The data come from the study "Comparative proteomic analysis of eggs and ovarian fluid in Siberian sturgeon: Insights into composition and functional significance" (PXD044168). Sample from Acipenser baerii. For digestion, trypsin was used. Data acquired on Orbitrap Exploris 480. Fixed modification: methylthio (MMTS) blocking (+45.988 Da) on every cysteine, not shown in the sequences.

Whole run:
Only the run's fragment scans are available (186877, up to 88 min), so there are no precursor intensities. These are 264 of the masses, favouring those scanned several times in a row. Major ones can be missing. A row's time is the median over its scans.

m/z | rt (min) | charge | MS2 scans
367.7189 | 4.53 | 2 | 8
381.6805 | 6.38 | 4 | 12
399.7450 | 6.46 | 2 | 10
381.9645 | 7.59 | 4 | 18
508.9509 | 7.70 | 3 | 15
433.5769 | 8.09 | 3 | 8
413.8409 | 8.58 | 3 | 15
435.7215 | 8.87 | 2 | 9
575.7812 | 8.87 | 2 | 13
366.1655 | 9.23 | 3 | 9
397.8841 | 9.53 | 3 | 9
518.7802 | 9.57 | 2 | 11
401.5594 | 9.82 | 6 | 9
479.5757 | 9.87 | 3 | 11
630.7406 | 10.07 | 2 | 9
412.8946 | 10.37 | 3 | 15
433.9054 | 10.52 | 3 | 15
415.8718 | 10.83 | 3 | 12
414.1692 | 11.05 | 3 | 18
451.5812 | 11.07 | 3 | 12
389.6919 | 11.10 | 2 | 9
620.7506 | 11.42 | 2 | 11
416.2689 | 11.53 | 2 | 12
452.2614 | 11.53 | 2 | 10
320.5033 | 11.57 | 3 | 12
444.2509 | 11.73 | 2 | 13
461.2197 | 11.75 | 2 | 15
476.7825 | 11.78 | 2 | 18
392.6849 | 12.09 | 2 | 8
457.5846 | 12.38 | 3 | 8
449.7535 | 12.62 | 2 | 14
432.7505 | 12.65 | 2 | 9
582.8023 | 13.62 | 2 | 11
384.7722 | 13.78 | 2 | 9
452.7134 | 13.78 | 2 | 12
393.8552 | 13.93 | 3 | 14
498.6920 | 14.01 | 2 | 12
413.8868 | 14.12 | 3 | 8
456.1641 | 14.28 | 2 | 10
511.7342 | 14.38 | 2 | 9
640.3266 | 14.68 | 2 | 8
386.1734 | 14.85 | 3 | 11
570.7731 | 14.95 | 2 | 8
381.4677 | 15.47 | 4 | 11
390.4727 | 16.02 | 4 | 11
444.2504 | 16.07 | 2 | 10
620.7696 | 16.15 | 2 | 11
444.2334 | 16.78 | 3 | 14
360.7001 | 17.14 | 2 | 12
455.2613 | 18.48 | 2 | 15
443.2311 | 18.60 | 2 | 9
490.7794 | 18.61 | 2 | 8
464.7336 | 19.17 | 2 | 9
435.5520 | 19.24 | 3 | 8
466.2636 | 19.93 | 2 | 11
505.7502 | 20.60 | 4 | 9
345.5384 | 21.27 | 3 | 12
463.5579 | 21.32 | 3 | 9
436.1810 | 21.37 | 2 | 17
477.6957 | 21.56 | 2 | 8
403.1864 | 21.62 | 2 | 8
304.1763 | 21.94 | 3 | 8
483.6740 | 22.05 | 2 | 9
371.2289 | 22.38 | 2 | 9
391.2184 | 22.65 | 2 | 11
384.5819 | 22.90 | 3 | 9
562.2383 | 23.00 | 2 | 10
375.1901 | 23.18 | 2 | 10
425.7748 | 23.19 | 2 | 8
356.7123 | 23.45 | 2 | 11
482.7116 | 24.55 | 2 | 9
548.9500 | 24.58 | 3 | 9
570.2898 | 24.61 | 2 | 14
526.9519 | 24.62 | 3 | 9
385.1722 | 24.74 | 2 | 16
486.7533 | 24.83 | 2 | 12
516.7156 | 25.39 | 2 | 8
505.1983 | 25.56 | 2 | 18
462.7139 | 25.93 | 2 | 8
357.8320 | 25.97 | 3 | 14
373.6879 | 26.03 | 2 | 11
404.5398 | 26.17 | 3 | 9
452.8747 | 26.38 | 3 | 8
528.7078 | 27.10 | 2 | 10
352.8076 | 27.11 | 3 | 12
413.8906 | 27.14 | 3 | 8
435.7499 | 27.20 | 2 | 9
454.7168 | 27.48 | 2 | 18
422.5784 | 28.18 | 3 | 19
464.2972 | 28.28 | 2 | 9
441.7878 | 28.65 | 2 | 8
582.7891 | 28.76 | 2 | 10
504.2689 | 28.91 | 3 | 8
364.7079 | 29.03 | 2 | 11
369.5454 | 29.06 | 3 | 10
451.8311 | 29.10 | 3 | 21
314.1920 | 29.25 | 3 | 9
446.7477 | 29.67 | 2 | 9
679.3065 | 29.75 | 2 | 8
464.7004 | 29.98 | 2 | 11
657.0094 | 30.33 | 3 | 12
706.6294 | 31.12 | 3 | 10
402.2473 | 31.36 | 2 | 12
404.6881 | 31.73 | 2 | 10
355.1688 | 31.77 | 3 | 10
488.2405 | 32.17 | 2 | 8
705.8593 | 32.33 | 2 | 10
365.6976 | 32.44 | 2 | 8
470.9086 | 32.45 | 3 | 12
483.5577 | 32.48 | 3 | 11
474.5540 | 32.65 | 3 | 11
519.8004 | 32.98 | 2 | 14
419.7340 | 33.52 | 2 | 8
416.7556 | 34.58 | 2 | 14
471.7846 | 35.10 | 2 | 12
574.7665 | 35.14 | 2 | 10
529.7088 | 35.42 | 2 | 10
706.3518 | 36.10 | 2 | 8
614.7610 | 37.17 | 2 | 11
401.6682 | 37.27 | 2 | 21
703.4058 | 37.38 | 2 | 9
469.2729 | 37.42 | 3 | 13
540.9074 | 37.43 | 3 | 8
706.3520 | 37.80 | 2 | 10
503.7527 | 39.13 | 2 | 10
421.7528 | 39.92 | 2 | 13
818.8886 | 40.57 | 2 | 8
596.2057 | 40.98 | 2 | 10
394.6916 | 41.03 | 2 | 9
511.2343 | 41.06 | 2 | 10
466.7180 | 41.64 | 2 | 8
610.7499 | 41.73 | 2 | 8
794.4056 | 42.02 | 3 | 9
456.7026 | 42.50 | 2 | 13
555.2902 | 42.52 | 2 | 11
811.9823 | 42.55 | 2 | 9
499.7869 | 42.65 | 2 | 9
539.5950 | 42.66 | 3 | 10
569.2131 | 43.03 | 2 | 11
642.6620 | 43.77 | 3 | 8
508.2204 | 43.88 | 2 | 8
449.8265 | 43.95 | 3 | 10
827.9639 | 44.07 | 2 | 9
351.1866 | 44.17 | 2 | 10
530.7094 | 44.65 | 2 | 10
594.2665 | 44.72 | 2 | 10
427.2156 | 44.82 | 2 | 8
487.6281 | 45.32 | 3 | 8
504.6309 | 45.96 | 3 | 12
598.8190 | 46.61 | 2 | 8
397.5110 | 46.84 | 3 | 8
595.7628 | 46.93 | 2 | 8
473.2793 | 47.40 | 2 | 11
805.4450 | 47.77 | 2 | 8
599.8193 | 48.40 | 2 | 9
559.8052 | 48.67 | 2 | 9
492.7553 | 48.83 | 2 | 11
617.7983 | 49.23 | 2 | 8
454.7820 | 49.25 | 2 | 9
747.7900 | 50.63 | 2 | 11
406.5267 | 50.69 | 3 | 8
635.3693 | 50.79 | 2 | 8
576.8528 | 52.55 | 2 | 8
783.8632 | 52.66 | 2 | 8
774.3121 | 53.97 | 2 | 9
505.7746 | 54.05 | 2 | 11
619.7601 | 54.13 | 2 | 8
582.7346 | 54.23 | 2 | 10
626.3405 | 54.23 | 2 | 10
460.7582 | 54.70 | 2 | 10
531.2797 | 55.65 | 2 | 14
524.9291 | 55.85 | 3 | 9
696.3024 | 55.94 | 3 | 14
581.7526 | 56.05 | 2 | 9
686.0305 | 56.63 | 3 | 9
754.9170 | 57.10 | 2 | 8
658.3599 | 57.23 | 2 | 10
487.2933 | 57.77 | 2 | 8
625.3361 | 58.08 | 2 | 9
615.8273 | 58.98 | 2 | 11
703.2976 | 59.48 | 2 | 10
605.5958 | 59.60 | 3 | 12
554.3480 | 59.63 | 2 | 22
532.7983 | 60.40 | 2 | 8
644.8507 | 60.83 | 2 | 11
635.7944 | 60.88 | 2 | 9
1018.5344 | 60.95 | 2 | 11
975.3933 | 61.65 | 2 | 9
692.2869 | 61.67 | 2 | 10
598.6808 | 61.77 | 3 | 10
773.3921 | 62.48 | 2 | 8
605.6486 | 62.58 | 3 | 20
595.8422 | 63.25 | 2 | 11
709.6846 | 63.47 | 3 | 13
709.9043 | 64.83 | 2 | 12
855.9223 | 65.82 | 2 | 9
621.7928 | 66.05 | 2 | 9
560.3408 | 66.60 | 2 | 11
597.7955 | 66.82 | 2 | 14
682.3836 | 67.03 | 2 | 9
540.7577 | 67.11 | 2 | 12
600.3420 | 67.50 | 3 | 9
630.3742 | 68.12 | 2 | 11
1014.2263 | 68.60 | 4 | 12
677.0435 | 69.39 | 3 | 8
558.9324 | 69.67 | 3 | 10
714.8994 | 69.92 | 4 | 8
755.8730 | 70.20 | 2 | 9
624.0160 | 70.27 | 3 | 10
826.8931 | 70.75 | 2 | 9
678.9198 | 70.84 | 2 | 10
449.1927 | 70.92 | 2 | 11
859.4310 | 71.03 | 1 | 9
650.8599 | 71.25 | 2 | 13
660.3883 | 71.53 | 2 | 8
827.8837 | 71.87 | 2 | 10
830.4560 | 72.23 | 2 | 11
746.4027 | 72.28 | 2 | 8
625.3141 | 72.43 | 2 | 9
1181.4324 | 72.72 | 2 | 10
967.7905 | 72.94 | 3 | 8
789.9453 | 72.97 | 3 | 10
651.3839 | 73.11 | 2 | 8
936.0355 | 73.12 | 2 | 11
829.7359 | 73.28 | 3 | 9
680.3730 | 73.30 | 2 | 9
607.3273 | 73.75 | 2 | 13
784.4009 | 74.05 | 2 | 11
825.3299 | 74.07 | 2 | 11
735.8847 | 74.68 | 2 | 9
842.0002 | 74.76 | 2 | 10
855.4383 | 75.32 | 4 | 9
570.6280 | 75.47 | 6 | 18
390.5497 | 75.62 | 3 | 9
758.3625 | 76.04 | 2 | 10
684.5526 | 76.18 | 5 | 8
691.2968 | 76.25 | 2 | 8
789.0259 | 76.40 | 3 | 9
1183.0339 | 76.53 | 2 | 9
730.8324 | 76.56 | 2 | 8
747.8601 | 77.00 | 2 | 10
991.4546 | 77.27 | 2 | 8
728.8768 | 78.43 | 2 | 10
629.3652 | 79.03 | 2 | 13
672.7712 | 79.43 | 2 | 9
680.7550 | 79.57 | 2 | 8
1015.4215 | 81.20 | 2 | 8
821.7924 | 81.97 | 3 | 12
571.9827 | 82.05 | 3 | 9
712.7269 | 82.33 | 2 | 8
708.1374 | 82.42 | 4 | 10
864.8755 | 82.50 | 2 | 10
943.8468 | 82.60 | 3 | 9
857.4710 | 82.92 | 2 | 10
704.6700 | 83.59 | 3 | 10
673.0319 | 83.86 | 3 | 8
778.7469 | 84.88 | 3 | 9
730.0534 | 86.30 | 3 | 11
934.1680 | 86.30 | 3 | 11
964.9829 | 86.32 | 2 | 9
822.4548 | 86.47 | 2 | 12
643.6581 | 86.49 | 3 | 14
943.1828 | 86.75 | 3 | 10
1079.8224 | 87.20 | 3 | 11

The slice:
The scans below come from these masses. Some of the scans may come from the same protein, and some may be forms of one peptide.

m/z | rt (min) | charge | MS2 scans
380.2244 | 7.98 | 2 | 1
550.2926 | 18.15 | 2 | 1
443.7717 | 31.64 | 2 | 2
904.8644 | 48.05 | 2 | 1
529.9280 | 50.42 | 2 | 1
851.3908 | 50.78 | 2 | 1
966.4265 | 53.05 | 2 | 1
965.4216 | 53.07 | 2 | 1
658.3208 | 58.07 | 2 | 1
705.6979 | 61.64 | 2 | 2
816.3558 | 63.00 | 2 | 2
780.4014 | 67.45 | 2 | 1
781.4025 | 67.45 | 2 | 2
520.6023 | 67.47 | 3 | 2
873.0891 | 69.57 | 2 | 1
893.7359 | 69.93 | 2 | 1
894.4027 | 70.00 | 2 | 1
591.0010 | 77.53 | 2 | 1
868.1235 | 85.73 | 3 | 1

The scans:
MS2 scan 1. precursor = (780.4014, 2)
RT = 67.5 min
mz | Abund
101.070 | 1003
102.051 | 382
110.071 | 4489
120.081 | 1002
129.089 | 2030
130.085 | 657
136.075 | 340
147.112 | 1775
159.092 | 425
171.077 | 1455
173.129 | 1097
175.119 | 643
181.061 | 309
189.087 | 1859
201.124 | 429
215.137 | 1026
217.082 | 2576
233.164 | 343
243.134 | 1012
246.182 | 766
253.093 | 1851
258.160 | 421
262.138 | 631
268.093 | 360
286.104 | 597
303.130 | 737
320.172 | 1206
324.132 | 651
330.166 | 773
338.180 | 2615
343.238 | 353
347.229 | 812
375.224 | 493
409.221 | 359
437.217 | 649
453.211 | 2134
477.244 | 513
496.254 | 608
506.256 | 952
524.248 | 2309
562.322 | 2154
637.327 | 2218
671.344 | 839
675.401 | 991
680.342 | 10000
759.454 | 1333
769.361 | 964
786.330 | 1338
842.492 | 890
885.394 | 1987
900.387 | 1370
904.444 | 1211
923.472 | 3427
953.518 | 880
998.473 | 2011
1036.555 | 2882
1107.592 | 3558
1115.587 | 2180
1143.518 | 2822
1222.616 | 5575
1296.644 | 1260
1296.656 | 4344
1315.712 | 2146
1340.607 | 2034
Assigned peaks: 101.070 [imm(Q)], 110.071 [imm(H)], 130.085 [y1-NH3], 147.112 [y1], 173.129 [a2], 201.124 [b2], 246.182 [y2], 253.093 [int(HD)], 320.172 [b3-H2O], 324.132 [int(HDA)], 338.180 [b3], 347.229 [y3], 437.217 [int(LHDA)], 453.211 [b4], 496.254 [a5], 524.248 [b5], 562.322 [y5], 637.327 [b6], 671.344 [y12-H2O++], 675.401 [y6], 680.342 [y12++], 786.330 [b7], 885.394 [b8], 923.472 [y8], 998.473 [b9], 1036.555 [y9], 1107.592 [y10], 1222.616 [y11]
Best candidate: SLHDALCVLSQTVK
Confidence in the match: very high
Protein: T-complex protein 1 subunit beta (EOD39_18004, A0A444V1X6, Acipenser ruthenus)

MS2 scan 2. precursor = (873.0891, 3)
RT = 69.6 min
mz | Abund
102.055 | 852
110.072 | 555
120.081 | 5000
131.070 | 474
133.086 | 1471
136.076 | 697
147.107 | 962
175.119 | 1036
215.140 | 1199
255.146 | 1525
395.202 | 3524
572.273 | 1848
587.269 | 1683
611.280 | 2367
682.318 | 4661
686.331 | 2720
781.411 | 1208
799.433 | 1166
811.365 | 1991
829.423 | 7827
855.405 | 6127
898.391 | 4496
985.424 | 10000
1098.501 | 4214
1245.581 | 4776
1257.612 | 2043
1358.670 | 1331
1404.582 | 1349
Assigned peaks: 102.055 [imm(E)], 120.081 [imm(F)], 136.076 [imm(Y)], 175.119 [y1], 215.140 [b2], 395.202 [y3], 587.269 [b5], 611.280 [y5], 682.318 [y6], 686.331 [b6], 781.411 [b7-H2O], 799.433 [b7], 811.365 [y7], 898.391 [y8], 985.424 [y9], 1098.501 [y10], 1245.581 [y11], 1257.612 [b11], 1358.670 [y12]
Best candidate: LTENEVLSNQELFLSSEATDYGR at M+2
Confidence in the match: very high
Protein: Reticulocalbin-2-like (RCN2, A0AAD8CWV6, Acipenser oxyrinchus)

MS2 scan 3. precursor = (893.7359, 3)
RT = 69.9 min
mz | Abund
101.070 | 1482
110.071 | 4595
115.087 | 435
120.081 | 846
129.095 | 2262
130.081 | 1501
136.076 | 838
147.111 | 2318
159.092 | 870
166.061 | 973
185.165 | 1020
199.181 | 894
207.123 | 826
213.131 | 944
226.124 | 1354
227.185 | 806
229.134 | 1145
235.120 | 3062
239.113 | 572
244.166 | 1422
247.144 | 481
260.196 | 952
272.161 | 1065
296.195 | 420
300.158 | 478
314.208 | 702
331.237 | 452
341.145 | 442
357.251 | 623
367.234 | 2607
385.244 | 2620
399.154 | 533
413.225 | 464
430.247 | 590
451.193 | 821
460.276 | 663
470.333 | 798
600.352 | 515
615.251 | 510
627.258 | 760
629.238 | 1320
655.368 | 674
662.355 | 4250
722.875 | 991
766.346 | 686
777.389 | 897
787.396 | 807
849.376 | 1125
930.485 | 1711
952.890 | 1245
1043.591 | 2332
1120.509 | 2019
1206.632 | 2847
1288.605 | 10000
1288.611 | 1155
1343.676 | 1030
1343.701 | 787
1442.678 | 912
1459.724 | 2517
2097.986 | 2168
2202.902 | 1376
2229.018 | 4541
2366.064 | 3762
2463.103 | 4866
Assigned peaks: 101.070 [imm(Q)], 110.071 [imm(H)], 120.081 [imm(F)], 136.076 [imm(Y)], 147.111 [y1], 260.196 [y2], 314.208 [y3-NH3], 331.237 [y3], 451.193 [b4], 460.276 [y4], 722.875 [y12++], 787.396 [y13++], 930.485 [y8], 1043.591 [y9], 1206.632 [y10], 1343.701 [y11], 2097.986 [y17], 2202.902 [b18-NH3], 2229.018 [y18], 2366.064 [y19], 2463.103 [y20]
Best candidate: TDPHMCDFLETHYLNEQVEAIK
Confidence in the match: very high
Protein: Ferritin (AOXY_G31626, A0AAD8FU36, Acipenser oxyrinchus)

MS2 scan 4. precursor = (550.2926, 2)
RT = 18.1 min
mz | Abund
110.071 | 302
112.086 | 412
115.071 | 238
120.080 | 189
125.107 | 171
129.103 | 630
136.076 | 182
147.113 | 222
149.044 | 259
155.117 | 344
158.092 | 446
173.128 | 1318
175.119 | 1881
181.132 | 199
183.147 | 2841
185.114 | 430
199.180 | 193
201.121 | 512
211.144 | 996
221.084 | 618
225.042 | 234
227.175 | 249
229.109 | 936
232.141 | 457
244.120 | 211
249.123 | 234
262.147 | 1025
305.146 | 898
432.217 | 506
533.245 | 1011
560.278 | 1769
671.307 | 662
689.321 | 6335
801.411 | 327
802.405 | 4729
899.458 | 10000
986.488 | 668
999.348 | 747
Assigned peaks: 112.086 [imm(R-NH3)], 158.092 [y1-NH3], 173.128 [a2], 175.119 [y1], 183.147 [int(PL-CO)], 201.121 [b2], 211.144 [int(PL)], 432.217 [y3], 560.278 [y4], 671.307 [y5-H2O], 689.321 [y5], 802.405 [y6], 899.458 [y7], 986.488 [y8]
Best candidate: LSPLEQQER
Confidence in the match: very high
Protein: Reticulocalbin-2-like (RCN2, A0AAD8CWV6, Acipenser oxyrinchus)

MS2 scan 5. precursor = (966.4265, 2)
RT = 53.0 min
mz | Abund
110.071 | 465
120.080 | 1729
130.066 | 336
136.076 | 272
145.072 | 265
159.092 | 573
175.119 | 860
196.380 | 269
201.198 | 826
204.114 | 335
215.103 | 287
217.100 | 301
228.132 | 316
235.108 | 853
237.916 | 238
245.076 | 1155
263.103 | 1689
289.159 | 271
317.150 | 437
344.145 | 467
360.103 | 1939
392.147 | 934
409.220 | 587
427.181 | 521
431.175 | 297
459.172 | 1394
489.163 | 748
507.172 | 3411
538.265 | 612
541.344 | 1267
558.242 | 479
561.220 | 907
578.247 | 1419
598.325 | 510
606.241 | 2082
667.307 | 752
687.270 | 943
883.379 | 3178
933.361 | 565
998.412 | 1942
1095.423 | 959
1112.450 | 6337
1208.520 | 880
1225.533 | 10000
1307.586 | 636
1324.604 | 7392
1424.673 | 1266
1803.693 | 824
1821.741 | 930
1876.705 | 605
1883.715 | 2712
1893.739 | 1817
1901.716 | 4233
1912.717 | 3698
Assigned peaks: 120.080 [imm(F)], 175.119 [y1], 215.103 [int(DV)], 228.132 [int(LN)], 235.108 [a2], 245.076 [int(DE)], 263.103 [b2], 344.145 [int(EDV)], 360.103 [int(DED)], 392.147 [b3], 409.220 [y3], 459.172 [int(DEDV)], 489.163 [b4-H2O], 507.172 [b4], 538.265 [y4], 578.247 [a5], 606.241 [b5], 667.307 [y5], 883.379 [y7], 998.412 [y8], 1095.423 [y9-NH3], 1112.450 [y9], 1225.533 [y10], 1307.586 [y11-NH3], 1324.604 [y11]
Best candidate: FDEDVVLNDSEEESFR at M+2
Confidence in the match: very high
Protein: Reticulocalbin-2-like (RCN2, A0AAD8CWV6, Acipenser oxyrinchus)

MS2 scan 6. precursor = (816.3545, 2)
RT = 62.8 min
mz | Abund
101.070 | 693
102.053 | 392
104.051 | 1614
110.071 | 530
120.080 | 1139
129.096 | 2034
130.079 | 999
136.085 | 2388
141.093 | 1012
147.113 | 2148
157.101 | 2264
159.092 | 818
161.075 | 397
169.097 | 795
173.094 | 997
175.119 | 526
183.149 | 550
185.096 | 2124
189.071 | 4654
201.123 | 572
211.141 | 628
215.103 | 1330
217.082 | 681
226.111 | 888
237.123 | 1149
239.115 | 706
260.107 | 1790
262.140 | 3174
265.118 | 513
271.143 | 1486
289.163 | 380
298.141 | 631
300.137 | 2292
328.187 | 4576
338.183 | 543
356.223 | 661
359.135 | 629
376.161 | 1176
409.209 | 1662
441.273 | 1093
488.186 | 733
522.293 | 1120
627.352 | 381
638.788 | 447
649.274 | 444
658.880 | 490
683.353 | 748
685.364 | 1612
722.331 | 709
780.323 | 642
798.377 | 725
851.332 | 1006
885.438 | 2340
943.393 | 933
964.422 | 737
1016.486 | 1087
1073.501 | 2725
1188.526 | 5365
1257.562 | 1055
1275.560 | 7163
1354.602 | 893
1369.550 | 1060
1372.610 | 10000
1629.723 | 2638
Assigned peaks: 104.051 [imm(M)], 120.080 [imm(F)], 147.113 [y1], 161.075 [a2], 169.097 [int(AP)], 189.071 [b2], 260.107 [b3], 262.140 [y2], 409.209 [y3], 488.186 [int(PSN[Deamidated]GM)], 522.293 [y4], 685.364 [y5], 722.331 [y13++], 885.438 [y7], 1016.486 [y8], 1073.501 [y9], 1188.526 [y10], 1275.560 [y11], 1354.602 [y12-H2O], 1372.610 [y12]
Best candidate: MGAPSN[Deamidated]GMAEYLFDK
Confidence in the match: very high
Protein: Ferritin (AOXY_G31626, A0AAD8FU36, Acipenser oxyrinchus)

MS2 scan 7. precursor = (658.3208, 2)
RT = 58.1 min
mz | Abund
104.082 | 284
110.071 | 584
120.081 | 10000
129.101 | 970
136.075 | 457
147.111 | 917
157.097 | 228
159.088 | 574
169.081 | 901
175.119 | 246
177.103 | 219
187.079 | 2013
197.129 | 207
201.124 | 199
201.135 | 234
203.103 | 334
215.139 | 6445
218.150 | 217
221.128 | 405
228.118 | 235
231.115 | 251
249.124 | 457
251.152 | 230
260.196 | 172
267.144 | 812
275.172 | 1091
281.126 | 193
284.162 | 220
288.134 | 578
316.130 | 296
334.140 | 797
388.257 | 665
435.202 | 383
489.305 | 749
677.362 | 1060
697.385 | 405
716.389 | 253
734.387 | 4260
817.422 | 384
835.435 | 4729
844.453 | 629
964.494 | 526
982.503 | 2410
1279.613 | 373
Assigned peaks: 120.081 [imm(F)], 129.101 [y1-H2O], 147.111 [y1], 197.129 [int(TL-H2O)], 201.124 [y2-NH3], 215.139 [int(TL)], 218.150 [y2], 221.128 [int(FT-CO)], 231.115 [int(FT-H2O)], 249.124 [int(FT)], 275.172 [y3], 316.130 [b3-H2O], 334.140 [b3], 388.257 [y4], 489.305 [y5], 677.362 [y7], 734.387 [y8], 817.422 [y9-H2O], 835.435 [y9], 964.494 [y10-H2O], 982.503 [y10]
Best candidate: EGFFTGGMTLGAK
Confidence in the match: very high
Protein: Profilin (PFN2, A0AAD8G873, Acipenser oxyrinchus)

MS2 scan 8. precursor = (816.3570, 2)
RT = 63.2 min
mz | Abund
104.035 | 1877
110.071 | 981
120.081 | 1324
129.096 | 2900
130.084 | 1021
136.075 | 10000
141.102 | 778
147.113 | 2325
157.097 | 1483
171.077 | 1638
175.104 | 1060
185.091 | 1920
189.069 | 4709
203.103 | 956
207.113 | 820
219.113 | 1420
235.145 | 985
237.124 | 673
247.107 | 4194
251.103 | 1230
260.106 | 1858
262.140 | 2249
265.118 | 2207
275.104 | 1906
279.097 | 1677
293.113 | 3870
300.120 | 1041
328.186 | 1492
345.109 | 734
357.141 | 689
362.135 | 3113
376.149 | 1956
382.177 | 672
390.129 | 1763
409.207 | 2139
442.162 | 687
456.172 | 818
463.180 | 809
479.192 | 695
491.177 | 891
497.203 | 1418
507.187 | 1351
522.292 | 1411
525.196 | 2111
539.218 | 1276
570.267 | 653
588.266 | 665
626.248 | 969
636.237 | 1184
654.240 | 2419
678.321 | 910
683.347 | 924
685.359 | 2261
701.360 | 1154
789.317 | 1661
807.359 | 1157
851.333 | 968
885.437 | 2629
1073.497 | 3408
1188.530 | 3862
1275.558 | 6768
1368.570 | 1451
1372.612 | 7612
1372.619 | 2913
The same precursor as scan 6 and at about the same time. The peaks in common include scan 6's y3, y4, y5, y7, y9, y10, y11 and y12.
Assigned peaks: 120.081 [imm(F)], 130.084 [y1-NH3], 136.075 [imm(Y)], 147.113 [y1], 157.097 [int(PS-CO)], 185.091 [int(PS)], 189.069 [b2], 260.106 [b3], 262.140 [y2], 265.118 [int(EY-CO)], 275.104 [int(EY-H2O)], 293.113 [int(EY)], 300.120 [int(PSN[Deamidated])], 357.141 [int(PSN[Deamidated]G)], 409.207 [y3], 522.292 [y4], 685.359 [y5], 807.359 [precursor-H2O++], 885.437 [y7], 1073.497 [y9], 1188.530 [y10], 1275.558 [y11], 1372.612 [y12]
Best candidate: MGAPSN[Deamidated]GMAEYLFDK
Confidence in the match: very high
Protein: Ferritin (AOXY_G31626, A0AAD8FU36, Acipenser oxyrinchus)

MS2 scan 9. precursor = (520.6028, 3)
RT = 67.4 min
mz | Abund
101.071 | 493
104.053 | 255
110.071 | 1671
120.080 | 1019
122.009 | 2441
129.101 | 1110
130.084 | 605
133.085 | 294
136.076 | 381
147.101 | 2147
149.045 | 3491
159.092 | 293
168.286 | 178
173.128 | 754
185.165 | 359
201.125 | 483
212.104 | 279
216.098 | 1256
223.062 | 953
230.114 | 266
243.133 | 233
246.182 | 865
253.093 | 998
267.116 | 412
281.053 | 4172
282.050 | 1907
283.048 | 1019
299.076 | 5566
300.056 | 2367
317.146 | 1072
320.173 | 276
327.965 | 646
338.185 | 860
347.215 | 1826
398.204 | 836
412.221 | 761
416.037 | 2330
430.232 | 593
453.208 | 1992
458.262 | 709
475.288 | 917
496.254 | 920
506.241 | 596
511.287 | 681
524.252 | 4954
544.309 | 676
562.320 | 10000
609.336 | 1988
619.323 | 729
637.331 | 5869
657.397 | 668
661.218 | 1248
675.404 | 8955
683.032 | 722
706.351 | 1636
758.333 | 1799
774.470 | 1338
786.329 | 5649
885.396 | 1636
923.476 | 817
The same neutral mass as scan 1, in a different charge state and at about the same time. The peaks in common include that scan's b5, b6, b7, b8, y2, y5, y6 and y8.
Assigned peaks: 101.071 [imm(Q)], 110.071 [imm(H)], 129.101 [y1-H2O], 130.084 [y1-NH3], 173.128 [a2], 201.125 [b2], 212.104 [int(QT-H2O)], 216.098 [int(SQ)], 230.114 [int(QT)], 246.182 [y2], 253.093 [int(HD)], 317.146 [int(SQT)], 320.173 [b3-H2O], 338.185 [b3], 430.232 [int(LSQT)], 453.208 [b4], 458.262 [y4-NH3], 475.288 [y4], 496.254 [a5], 506.241 [b5-H2O], 524.252 [b5], 544.309 [y5-H2O], 562.320 [y5], 609.336 [a6], 619.323 [b6-H2O], 637.331 [b6], 657.397 [y6-H2O], 675.404 [y6], 758.333 [a7], 774.470 [y7], 786.329 [b7], 885.396 [b8], 923.476 [y8]
Best candidate: SLHDALCVLSQTVK
Confidence in the match: very high
Protein: T-complex protein 1 subunit beta (EOD39_18004, A0A444V1X6, Acipenser ruthenus)

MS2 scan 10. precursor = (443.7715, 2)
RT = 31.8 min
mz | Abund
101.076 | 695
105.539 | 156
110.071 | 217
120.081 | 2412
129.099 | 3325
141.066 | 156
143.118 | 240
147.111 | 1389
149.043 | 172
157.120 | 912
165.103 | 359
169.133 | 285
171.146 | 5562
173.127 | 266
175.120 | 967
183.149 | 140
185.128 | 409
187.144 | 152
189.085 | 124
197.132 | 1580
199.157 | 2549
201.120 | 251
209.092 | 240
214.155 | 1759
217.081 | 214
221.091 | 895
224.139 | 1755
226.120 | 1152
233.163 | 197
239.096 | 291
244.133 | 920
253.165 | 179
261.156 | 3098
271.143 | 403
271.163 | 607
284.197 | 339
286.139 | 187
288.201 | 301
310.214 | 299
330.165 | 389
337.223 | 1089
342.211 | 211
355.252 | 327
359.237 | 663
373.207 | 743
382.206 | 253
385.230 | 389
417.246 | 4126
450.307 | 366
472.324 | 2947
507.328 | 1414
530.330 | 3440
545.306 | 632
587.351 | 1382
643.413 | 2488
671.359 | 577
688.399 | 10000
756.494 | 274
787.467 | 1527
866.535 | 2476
Assigned peaks: 175.120 [y1], 288.201 [y2], 330.165 [int(TDL)], 342.211 [y3-NH3], 359.237 [y3], 385.230 [y7-H2O++], 472.324 [y4], 587.351 [y5], 688.399 [y6], 787.467 [y7]
Best candidate: VVTDLAIR
Confidence in the match: very high
Protein: T-complex protein 1 subunit beta (EOD39_18004, A0A444V1X6, Acipenser ruthenus)
Likely co-fragmented peptide: QLIIGVNK (2+), giving 147.111 [y1], 261.156 [y2], 417.246 [y4], 530.330 [y5], 643.413 [y6], 756.494 [y7]

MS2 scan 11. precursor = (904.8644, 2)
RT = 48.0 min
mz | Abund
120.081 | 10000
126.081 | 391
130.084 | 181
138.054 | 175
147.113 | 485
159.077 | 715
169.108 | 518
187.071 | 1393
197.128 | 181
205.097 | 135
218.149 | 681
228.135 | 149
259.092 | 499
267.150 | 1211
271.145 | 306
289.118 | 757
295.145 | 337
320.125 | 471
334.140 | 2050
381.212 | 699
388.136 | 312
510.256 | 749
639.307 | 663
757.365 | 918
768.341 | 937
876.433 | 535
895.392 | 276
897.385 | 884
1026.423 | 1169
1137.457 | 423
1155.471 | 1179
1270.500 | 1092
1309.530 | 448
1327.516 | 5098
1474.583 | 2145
Assigned peaks: 120.081 [imm(F)], 130.084 [y1-NH3], 147.113 [y1], 159.077 [a2], 187.071 [b2], 205.097 [int(FG)], 218.149 [y2], 259.092 [int(EE)], 267.150 [int(FF-CO)], 295.145 [int(FF)], 320.125 [int(FGD)], 334.140 [b3], 381.212 [y3], 388.136 [int(EEE)], 510.256 [y4], 768.341 [y6], 897.385 [y7], 1026.423 [y8], 1137.457 [y9-H2O], 1155.471 [y9], 1270.500 [y10], 1327.516 [y11], 1474.583 [y12]
Best candidate: DAFFGDEEEEEEYAK at M+1
Confidence in the match: very high
Protein: Reticulocalbin-2-like (RCN2, A0AAD8CWV6, Acipenser oxyrinchus)

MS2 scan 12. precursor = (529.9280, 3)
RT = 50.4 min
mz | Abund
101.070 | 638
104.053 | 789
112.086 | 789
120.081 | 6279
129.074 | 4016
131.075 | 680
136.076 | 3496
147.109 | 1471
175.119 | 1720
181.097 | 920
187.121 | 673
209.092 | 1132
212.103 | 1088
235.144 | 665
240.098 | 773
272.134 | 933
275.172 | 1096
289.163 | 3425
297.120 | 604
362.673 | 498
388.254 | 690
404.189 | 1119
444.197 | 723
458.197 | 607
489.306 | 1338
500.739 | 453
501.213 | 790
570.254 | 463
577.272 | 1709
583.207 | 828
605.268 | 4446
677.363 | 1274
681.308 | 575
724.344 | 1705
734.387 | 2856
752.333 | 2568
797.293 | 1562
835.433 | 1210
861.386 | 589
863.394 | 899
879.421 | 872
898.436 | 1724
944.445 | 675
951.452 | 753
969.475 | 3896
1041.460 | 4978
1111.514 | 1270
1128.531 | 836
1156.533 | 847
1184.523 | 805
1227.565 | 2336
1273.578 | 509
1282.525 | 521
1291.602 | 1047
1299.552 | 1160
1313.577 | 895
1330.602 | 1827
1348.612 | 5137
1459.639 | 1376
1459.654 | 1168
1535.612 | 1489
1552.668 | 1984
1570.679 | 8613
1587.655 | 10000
Assigned peaks: 104.053 [imm(M)], 112.086 [imm(R-NH3)], 120.081 [imm(F)], 272.134 [b2], 275.172 [y3], 388.254 [y4], 458.197 [b4], 489.306 [y5], 577.272 [a5], 605.268 [b5], 677.363 [y7], 724.344 [a6], 734.387 [y8], 752.333 [b6], 835.433 [y9]
Best candidate: DREGFFTGGMTLGAK at M+1
Confidence in the match: very high
Protein: Profilin (PFN2, A0AAD8G873, Acipenser oxyrinchus)

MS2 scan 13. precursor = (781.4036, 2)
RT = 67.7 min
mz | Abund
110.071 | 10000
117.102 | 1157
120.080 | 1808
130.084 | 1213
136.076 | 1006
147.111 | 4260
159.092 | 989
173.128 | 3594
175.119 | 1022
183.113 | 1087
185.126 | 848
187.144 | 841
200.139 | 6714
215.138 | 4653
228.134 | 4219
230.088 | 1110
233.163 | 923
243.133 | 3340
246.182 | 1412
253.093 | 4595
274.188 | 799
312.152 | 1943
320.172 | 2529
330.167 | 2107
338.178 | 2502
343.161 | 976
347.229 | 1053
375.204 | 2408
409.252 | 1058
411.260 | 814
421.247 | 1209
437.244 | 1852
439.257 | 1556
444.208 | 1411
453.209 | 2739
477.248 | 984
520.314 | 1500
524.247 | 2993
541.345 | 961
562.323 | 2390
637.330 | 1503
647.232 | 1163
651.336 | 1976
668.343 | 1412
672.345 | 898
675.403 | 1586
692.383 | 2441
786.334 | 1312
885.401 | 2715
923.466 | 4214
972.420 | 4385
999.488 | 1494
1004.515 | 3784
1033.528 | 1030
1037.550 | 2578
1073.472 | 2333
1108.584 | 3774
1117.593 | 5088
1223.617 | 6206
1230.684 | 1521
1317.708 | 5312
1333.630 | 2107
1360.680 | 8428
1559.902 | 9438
Assigned peaks: 110.071 [imm(H)], 130.084 [y1-NH3], 147.111 [y1], 173.128 [a2], 183.113 [b2-H2O], 246.182 [y2], 320.172 [b3-H2O], 338.178 [b3], 347.229 [y3], 453.209 [b4], 524.247 [b5], 562.323 [y5], 637.330 [b6], 675.403 [y6], 786.334 [b7], 885.401 [b8], 923.466 [y8]
Best candidate: SLHDALCVLSQTVK at M+2
Confidence in the match: very high
Protein: T-complex protein 1 subunit beta (EOD39_18004, A0A444V1X6, Acipenser ruthenus)

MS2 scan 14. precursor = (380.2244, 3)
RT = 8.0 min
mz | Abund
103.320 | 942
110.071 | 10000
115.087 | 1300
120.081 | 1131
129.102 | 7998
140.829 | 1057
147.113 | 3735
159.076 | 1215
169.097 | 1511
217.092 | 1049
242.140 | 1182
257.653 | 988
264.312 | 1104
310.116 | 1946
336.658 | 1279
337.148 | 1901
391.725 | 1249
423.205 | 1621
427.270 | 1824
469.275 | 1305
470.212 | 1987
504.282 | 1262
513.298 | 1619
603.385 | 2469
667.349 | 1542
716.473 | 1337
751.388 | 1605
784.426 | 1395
Assigned peaks: 110.071 [imm(H)], 129.102 [y1-H2O], 147.113 [y1], 310.116 [int(GDH)], 423.205 [b4], 427.270 [y7++], 504.282 [y9-H2O++], 513.298 [y9++], 603.385 [y5], 716.473 [y6], 751.388 [b7]
Best candidate: LGDHITNLKK
Confidence in the match: high
Protein: Ferritin (AOXY_G31626, A0AAD8FU36, Acipenser oxyrinchus)

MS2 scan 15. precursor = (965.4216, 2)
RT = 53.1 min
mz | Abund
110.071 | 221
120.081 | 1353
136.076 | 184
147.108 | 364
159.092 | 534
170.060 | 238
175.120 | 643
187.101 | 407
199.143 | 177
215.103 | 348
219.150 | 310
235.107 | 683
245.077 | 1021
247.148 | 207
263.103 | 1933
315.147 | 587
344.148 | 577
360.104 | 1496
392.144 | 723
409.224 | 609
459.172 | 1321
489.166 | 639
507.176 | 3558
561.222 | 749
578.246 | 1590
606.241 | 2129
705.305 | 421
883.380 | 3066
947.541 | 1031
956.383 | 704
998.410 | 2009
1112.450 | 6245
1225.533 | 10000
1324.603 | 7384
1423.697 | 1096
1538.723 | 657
Assigned peaks: 120.081 [imm(F)], 175.120 [y1], 199.143 [int(VV)], 215.103 [int(DV)], 235.107 [a2], 245.077 [int(DE)], 263.103 [b2], 344.148 [int(EDV)], 360.104 [int(DED)], 392.144 [b3], 409.224 [y3], 459.172 [int(DEDV)], 489.166 [b4-H2O], 507.176 [b4], 578.246 [a5], 606.241 [b5], 705.305 [b6], 883.380 [y7], 998.410 [y8], 1112.450 [y9], 1225.533 [y10], 1324.603 [y11], 1538.723 [y13]
Best candidate: FDEDVVLNDSEEESFR
Confidence in the match: very high
Protein: Reticulocalbin-2-like (RCN2, A0AAD8CWV6, Acipenser oxyrinchus)

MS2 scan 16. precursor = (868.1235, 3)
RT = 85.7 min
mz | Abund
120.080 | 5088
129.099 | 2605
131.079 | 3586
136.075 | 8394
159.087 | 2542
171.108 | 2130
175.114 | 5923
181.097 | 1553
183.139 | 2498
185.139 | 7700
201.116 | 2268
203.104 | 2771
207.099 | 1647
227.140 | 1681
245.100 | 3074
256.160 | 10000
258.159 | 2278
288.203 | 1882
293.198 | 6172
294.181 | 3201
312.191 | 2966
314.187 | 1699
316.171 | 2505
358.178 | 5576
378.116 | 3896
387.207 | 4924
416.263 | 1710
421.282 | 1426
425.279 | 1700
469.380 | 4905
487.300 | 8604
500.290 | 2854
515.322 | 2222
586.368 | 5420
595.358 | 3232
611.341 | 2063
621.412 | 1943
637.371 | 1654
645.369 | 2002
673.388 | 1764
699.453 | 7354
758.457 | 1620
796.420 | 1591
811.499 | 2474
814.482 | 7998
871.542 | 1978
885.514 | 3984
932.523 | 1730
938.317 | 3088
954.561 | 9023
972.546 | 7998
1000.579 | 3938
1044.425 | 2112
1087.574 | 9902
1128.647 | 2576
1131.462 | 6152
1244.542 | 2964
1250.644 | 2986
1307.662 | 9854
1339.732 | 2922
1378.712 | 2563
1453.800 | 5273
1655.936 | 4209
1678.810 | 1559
Assigned peaks: 136.075 [imm(Y)], 288.203 [y2], 294.181 [int(LPT-H2O)], 312.191 [int(LPT)], 316.171 [int(LAM)], 387.207 [b4], 416.263 [y3], 425.279 [int(LPTI)], 487.300 [y4], 500.290 [b5], 586.368 [y5], 611.341 [int(PTIIAD)], 699.453 [y6], 814.482 [y7], 885.514 [y8], 972.546 [y9], 1087.574 [y10], 1250.644 [y11], 1307.662 [y12], 1378.712 [y13], 1678.810 [y16]
Best candidate: ALAMLPTIIADNAGYDSADLVAQLR
Confidence in the match: very high
Protein: T-complex protein 1 subunit beta (EOD39_18004, A0A444V1X6, Acipenser ruthenus)

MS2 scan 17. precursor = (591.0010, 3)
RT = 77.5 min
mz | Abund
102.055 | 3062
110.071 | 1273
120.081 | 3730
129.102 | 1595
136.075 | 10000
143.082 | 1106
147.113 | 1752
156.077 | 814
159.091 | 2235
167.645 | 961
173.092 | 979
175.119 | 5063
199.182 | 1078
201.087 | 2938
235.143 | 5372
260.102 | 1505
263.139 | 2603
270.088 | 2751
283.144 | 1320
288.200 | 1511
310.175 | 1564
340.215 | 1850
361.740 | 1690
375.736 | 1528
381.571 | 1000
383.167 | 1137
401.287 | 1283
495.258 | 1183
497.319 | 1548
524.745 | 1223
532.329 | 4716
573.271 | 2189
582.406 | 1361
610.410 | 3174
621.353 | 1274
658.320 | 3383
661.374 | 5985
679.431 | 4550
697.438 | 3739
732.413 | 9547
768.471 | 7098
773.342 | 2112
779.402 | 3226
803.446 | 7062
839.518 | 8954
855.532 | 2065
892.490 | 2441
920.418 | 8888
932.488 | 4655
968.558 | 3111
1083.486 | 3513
Assigned peaks: 102.055 [imm(E)], 143.082 [int(AA)], 173.092 [int(AE-CO)], 175.119 [y1], 201.087 [int(AE)], 288.200 [y2], 340.215 [b6-H2O++], 375.736 [b7-H2O++], 401.287 [y3], 497.319 [b4], 532.329 [y4], 582.406 [a5], 610.410 [b5], 661.374 [y5], 679.431 [b6-H2O], 697.438 [b6], 732.413 [y6], 768.471 [b7], 803.446 [y7], 839.518 [b8], 932.488 [y8], 968.558 [b9]
Best candidate: RQVLLSAAEAAEMILR
Confidence in the match: very high
Protein: T-complex protein 1 subunit beta (EOD39_18004, A0A444V1X6, Acipenser ruthenus)
Likely co-fragmented peptide: VYFDYGQYK (2+), giving 147.113 [y1], 263.139 [b2], 310.175 [y2], 495.258 [y4], 658.320 [y5], 920.418 [y7], 1083.486 [y8]

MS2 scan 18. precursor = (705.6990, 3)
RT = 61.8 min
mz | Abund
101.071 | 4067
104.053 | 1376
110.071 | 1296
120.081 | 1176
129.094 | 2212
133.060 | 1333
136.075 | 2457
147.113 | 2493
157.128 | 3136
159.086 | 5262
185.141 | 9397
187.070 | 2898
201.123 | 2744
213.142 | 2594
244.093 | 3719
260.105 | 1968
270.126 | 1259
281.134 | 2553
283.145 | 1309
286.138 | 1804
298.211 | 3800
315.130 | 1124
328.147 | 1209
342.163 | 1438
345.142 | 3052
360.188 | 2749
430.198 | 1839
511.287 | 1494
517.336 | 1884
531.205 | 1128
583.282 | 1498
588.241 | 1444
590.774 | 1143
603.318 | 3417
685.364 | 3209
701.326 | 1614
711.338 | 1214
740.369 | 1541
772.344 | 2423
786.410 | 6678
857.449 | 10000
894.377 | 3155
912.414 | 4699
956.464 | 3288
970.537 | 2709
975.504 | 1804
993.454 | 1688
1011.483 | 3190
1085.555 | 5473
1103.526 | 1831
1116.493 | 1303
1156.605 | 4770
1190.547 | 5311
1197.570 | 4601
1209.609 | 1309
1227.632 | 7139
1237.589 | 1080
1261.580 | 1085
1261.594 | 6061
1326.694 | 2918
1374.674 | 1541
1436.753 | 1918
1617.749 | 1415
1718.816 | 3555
Assigned peaks: 104.053 [imm(M)], 110.071 [imm(H)], 120.081 [imm(F)], 147.113 [y1], 244.093 [int(GGE)], 298.211 [b3], 345.142 [int(TGGE)], 360.188 [y3-NH3], 603.318 [y5], 740.369 [y6], 772.344 [y14-NH3++], 1103.526 [y9], 1190.547 [y10], 1261.594 [y11], 1374.674 [y12], 1617.749 [y15], 1718.816 [y16]
Best candidate: LALVTGGEIASTFDHPEMVK
Confidence in the match: very high
Protein: T-complex protein 1 subunit beta (EOD39_18004, A0A444V1X6, Acipenser ruthenus)
Likely co-fragmented peptide: ADQDTMQVAADIATSSHVQK (3+), giving 187.070 [b2], 315.130 [b3], 531.205 [b5], 685.364 [y6], 786.410 [y7], 857.449 [y8], 970.537 [y9], 1085.555 [y10], 1227.632 [y12], 1326.694 [y13]

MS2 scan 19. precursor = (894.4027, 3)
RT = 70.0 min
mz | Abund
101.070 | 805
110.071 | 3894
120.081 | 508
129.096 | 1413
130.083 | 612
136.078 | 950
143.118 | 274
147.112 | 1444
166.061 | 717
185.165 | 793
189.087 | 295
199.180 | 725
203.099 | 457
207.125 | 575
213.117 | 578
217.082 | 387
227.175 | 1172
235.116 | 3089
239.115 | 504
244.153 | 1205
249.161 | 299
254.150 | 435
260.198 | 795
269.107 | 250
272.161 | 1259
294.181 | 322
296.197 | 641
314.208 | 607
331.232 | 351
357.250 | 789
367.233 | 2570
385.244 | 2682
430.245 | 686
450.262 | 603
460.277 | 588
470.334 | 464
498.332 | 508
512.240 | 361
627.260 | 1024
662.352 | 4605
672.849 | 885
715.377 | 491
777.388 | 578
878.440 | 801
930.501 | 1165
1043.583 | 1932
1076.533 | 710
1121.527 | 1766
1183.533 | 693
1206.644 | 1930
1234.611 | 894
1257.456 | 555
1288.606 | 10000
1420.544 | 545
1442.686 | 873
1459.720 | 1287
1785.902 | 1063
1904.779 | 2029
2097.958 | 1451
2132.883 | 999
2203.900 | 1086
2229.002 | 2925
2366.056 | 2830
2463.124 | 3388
Assigned peaks: 101.070 [imm(Q)], 110.071 [imm(H)], 120.081 [imm(F)], 136.078 [imm(Y)], 147.112 [y1], 189.087 [a2], 217.082 [b2], 260.198 [y2], 314.208 [y3-NH3], 331.232 [y3], 460.277 [y4], 930.501 [y8], 1043.583 [y9], 1183.533 [y19++], 1206.644 [y10], 2097.958 [y17], 2229.002 [y18], 2366.056 [y19], 2463.124 [y20]
Best candidate: TDPHMCDFLETHYLNEQVEAIK at M+2
Confidence in the match: very high
Protein: Ferritin (AOXY_G31626, A0AAD8FU36, Acipenser oxyrinchus)

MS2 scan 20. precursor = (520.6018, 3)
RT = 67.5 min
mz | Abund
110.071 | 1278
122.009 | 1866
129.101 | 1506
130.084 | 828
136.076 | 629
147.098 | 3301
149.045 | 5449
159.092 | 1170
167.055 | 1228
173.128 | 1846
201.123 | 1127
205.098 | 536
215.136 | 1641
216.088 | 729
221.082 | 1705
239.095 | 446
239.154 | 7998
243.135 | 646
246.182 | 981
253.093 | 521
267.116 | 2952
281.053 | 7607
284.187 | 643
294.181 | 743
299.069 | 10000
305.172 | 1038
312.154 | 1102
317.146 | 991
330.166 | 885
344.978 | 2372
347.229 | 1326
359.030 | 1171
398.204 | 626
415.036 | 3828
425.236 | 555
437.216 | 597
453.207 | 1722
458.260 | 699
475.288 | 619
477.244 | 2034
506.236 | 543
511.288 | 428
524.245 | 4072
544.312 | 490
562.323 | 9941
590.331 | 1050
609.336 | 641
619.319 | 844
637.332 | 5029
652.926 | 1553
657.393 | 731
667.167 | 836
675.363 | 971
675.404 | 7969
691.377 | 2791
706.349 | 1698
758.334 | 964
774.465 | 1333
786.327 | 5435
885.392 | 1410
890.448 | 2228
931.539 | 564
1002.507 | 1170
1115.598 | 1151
The same precursor as scan 9 and at about the same time. Recurring here: that scan's b6, b7, b8, y2, y4, y5, y6 and y7.
Assigned peaks: 110.071 [imm(H)], 129.101 [y1-H2O], 130.084 [y1-NH3], 173.128 [a2], 201.123 [b2], 246.182 [y2], 317.146 [int(SQT)], 347.229 [y3], 437.216 [int(LHDA)], 453.207 [b4], 458.260 [y4-NH3], 475.288 [y4], 506.236 [b5-H2O], 524.245 [b5], 544.312 [y5-H2O], 562.323 [y5], 609.336 [a6], 619.319 [b6-H2O], 637.332 [b6], 657.393 [y6-H2O], 675.404 [y6], 758.334 [a7], 774.465 [y7], 786.327 [b7], 885.392 [b8]
Best candidate: SLHDALCVLSQTVK
Confidence in the match: very high
Protein: T-complex protein 1 subunit beta (EOD39_18004, A0A444V1X6, Acipenser ruthenus)

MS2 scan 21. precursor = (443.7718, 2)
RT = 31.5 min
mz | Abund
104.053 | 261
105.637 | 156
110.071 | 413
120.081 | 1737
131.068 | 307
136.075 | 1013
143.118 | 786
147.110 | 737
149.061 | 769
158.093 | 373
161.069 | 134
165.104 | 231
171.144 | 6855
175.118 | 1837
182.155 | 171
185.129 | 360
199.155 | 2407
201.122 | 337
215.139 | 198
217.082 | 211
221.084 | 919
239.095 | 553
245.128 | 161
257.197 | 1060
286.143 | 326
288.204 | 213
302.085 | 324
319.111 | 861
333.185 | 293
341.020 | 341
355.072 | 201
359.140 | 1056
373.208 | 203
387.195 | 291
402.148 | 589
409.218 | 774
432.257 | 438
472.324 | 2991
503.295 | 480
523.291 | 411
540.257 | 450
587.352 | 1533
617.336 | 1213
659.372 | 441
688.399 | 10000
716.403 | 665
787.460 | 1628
Same precursor as scan 10 and at about the same time. Recurring here: scan 10's y1, y2, y4, y5, y6 and y7.
Assigned peaks: 158.093 [y1-NH3], 175.118 [y1], 288.204 [y2], 472.324 [y4], 587.352 [y5], 688.399 [y6], 787.460 [y7]
Best candidate: VVTDLAIR
Confidence in the match: very high
Protein: T-complex protein 1 subunit beta (EOD39_18004, A0A444V1X6, Acipenser ruthenus)

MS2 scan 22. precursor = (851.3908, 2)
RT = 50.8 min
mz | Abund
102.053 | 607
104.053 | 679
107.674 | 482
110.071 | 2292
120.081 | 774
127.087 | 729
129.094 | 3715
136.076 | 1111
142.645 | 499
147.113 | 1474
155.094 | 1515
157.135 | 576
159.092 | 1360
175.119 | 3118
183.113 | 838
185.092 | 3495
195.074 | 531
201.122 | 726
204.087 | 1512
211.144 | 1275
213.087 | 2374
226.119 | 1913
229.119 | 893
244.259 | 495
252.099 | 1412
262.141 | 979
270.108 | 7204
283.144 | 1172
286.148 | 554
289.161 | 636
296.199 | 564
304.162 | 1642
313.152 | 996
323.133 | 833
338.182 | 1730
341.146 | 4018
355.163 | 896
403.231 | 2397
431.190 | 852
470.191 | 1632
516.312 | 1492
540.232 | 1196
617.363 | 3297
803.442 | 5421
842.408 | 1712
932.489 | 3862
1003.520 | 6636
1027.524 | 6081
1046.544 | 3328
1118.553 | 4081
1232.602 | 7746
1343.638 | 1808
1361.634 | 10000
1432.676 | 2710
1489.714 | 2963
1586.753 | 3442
Assigned peaks: 159.092 [imm(W)], 175.119 [y1], 185.092 [a2], 195.074 [b2-H2O], 201.122 [int(VE-CO)], 213.087 [b2], 226.119 [int(PGA)], 229.119 [int(VE)], 252.099 [b3-H2O], 270.108 [b3], 286.148 [y2-H2O], 304.162 [y2], 313.152 [a4], 323.133 [b4-H2O], 341.146 [b4], 355.163 [int(PGAE)], 403.231 [y3], 470.191 [b5], 516.312 [y4], 617.363 [y5], 803.442 [y6], 932.489 [y7], 1003.520 [y8], 1118.553 [y9], 1232.602 [y10], 1343.638 [y11-H2O], 1361.634 [y11], 1432.676 [y12], 1489.714 [y13], 1586.753 [y14]
Best candidate: DPGAENDAEWTIVER
Confidence in the match: very high
Protein: Reticulocalbin-2-like (RCN2, A0AAD8CWV6, Acipenser oxyrinchus)

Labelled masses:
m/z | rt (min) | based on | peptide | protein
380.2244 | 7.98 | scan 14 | LGDHITNLKK | Ferritin (A0AAD8FU36)
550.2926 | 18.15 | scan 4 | LSPLEQQER | RCN2
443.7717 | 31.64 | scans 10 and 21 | VVTDLAIR | T-complex protein 1 subunit beta (A0A444V1X6)
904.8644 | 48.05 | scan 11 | DAFFGDEEEEEEYAK at M+1 | RCN2
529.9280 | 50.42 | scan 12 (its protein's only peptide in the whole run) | DREGFFTGGMTLGAK at M+1 | PFN2 (rests on one peptide)
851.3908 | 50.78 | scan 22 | DPGAENDAEWTIVER | RCN2
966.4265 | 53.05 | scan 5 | FDEDVVLNDSEEESFR at M+2 | RCN2
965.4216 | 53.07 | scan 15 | FDEDVVLNDSEEESFR | RCN2
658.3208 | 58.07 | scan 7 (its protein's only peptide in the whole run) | EGFFTGGMTLGAK | PFN2 (rests on one peptide)
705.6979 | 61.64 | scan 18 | LALVTGGEIASTFDHPEMVK | T-complex protein 1 subunit beta (A0A444V1X6)
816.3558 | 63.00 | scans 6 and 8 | MGAPSN[Deamidated]GMAEYLFDK | Ferritin (A0AAD8FU36)
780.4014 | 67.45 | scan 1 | SLHDALCVLSQTVK | T-complex protein 1 subunit beta (A0A444V1X6)
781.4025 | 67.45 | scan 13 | SLHDALCVLSQTVK at M+2 | T-complex protein 1 subunit beta (A0A444V1X6)
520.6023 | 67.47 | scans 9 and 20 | SLHDALCVLSQTVK | T-complex protein 1 subunit beta (A0A444V1X6)
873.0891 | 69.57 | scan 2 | LTENEVLSNQELFLSSEATDYGR at M+2 | RCN2
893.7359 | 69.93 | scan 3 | TDPHMCDFLETHYLNEQVEAIK | Ferritin (A0AAD8FU36)
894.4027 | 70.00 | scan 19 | TDPHMCDFLETHYLNEQVEAIK at M+2 | Ferritin (A0AAD8FU36)
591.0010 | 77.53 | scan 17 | RQVLLSAAEAAEMILR | T-complex protein 1 subunit beta (A0A444V1X6)
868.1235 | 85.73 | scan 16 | ALAMLPTIIADNAGYDSADLVAQLR | T-complex protein 1 subunit beta (A0A444V1X6)

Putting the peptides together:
- Scans 1, 9, 10, 13, 16, 17, 18, 20 and 21: 5 peptides of T-complex protein 1 subunit beta (EOD39_18004, A0A444V1X6, Acipenser ruthenus). These scans cover residues 342-361, 408-421, 439-446, 461-485 and 520-535 of its 554 residues.
- Scans 2, 4, 5, 11, 15 and 22: 5 peptides of Reticulocalbin-2-like (RCN2, A0AAD8CWV6, Acipenser oxyrinchus). These scans cover residues 48-71, 139-154, 224-238 and 289-311 of its 323 residues.
- Scans 3, 6, 8, 14 and 19: 3 peptides of Ferritin (AOXY_G31626, A0AAD8FU36, Acipenser oxyrinchus). These scans cover residues 122-143 and 145-169 of its 176 residues.
- Scans 7 and 12: 2 peptides of Profilin (PFN2, A0AAD8G873, Acipenser oxyrinchus). These scans cover residues 54-68 of its 139 residues.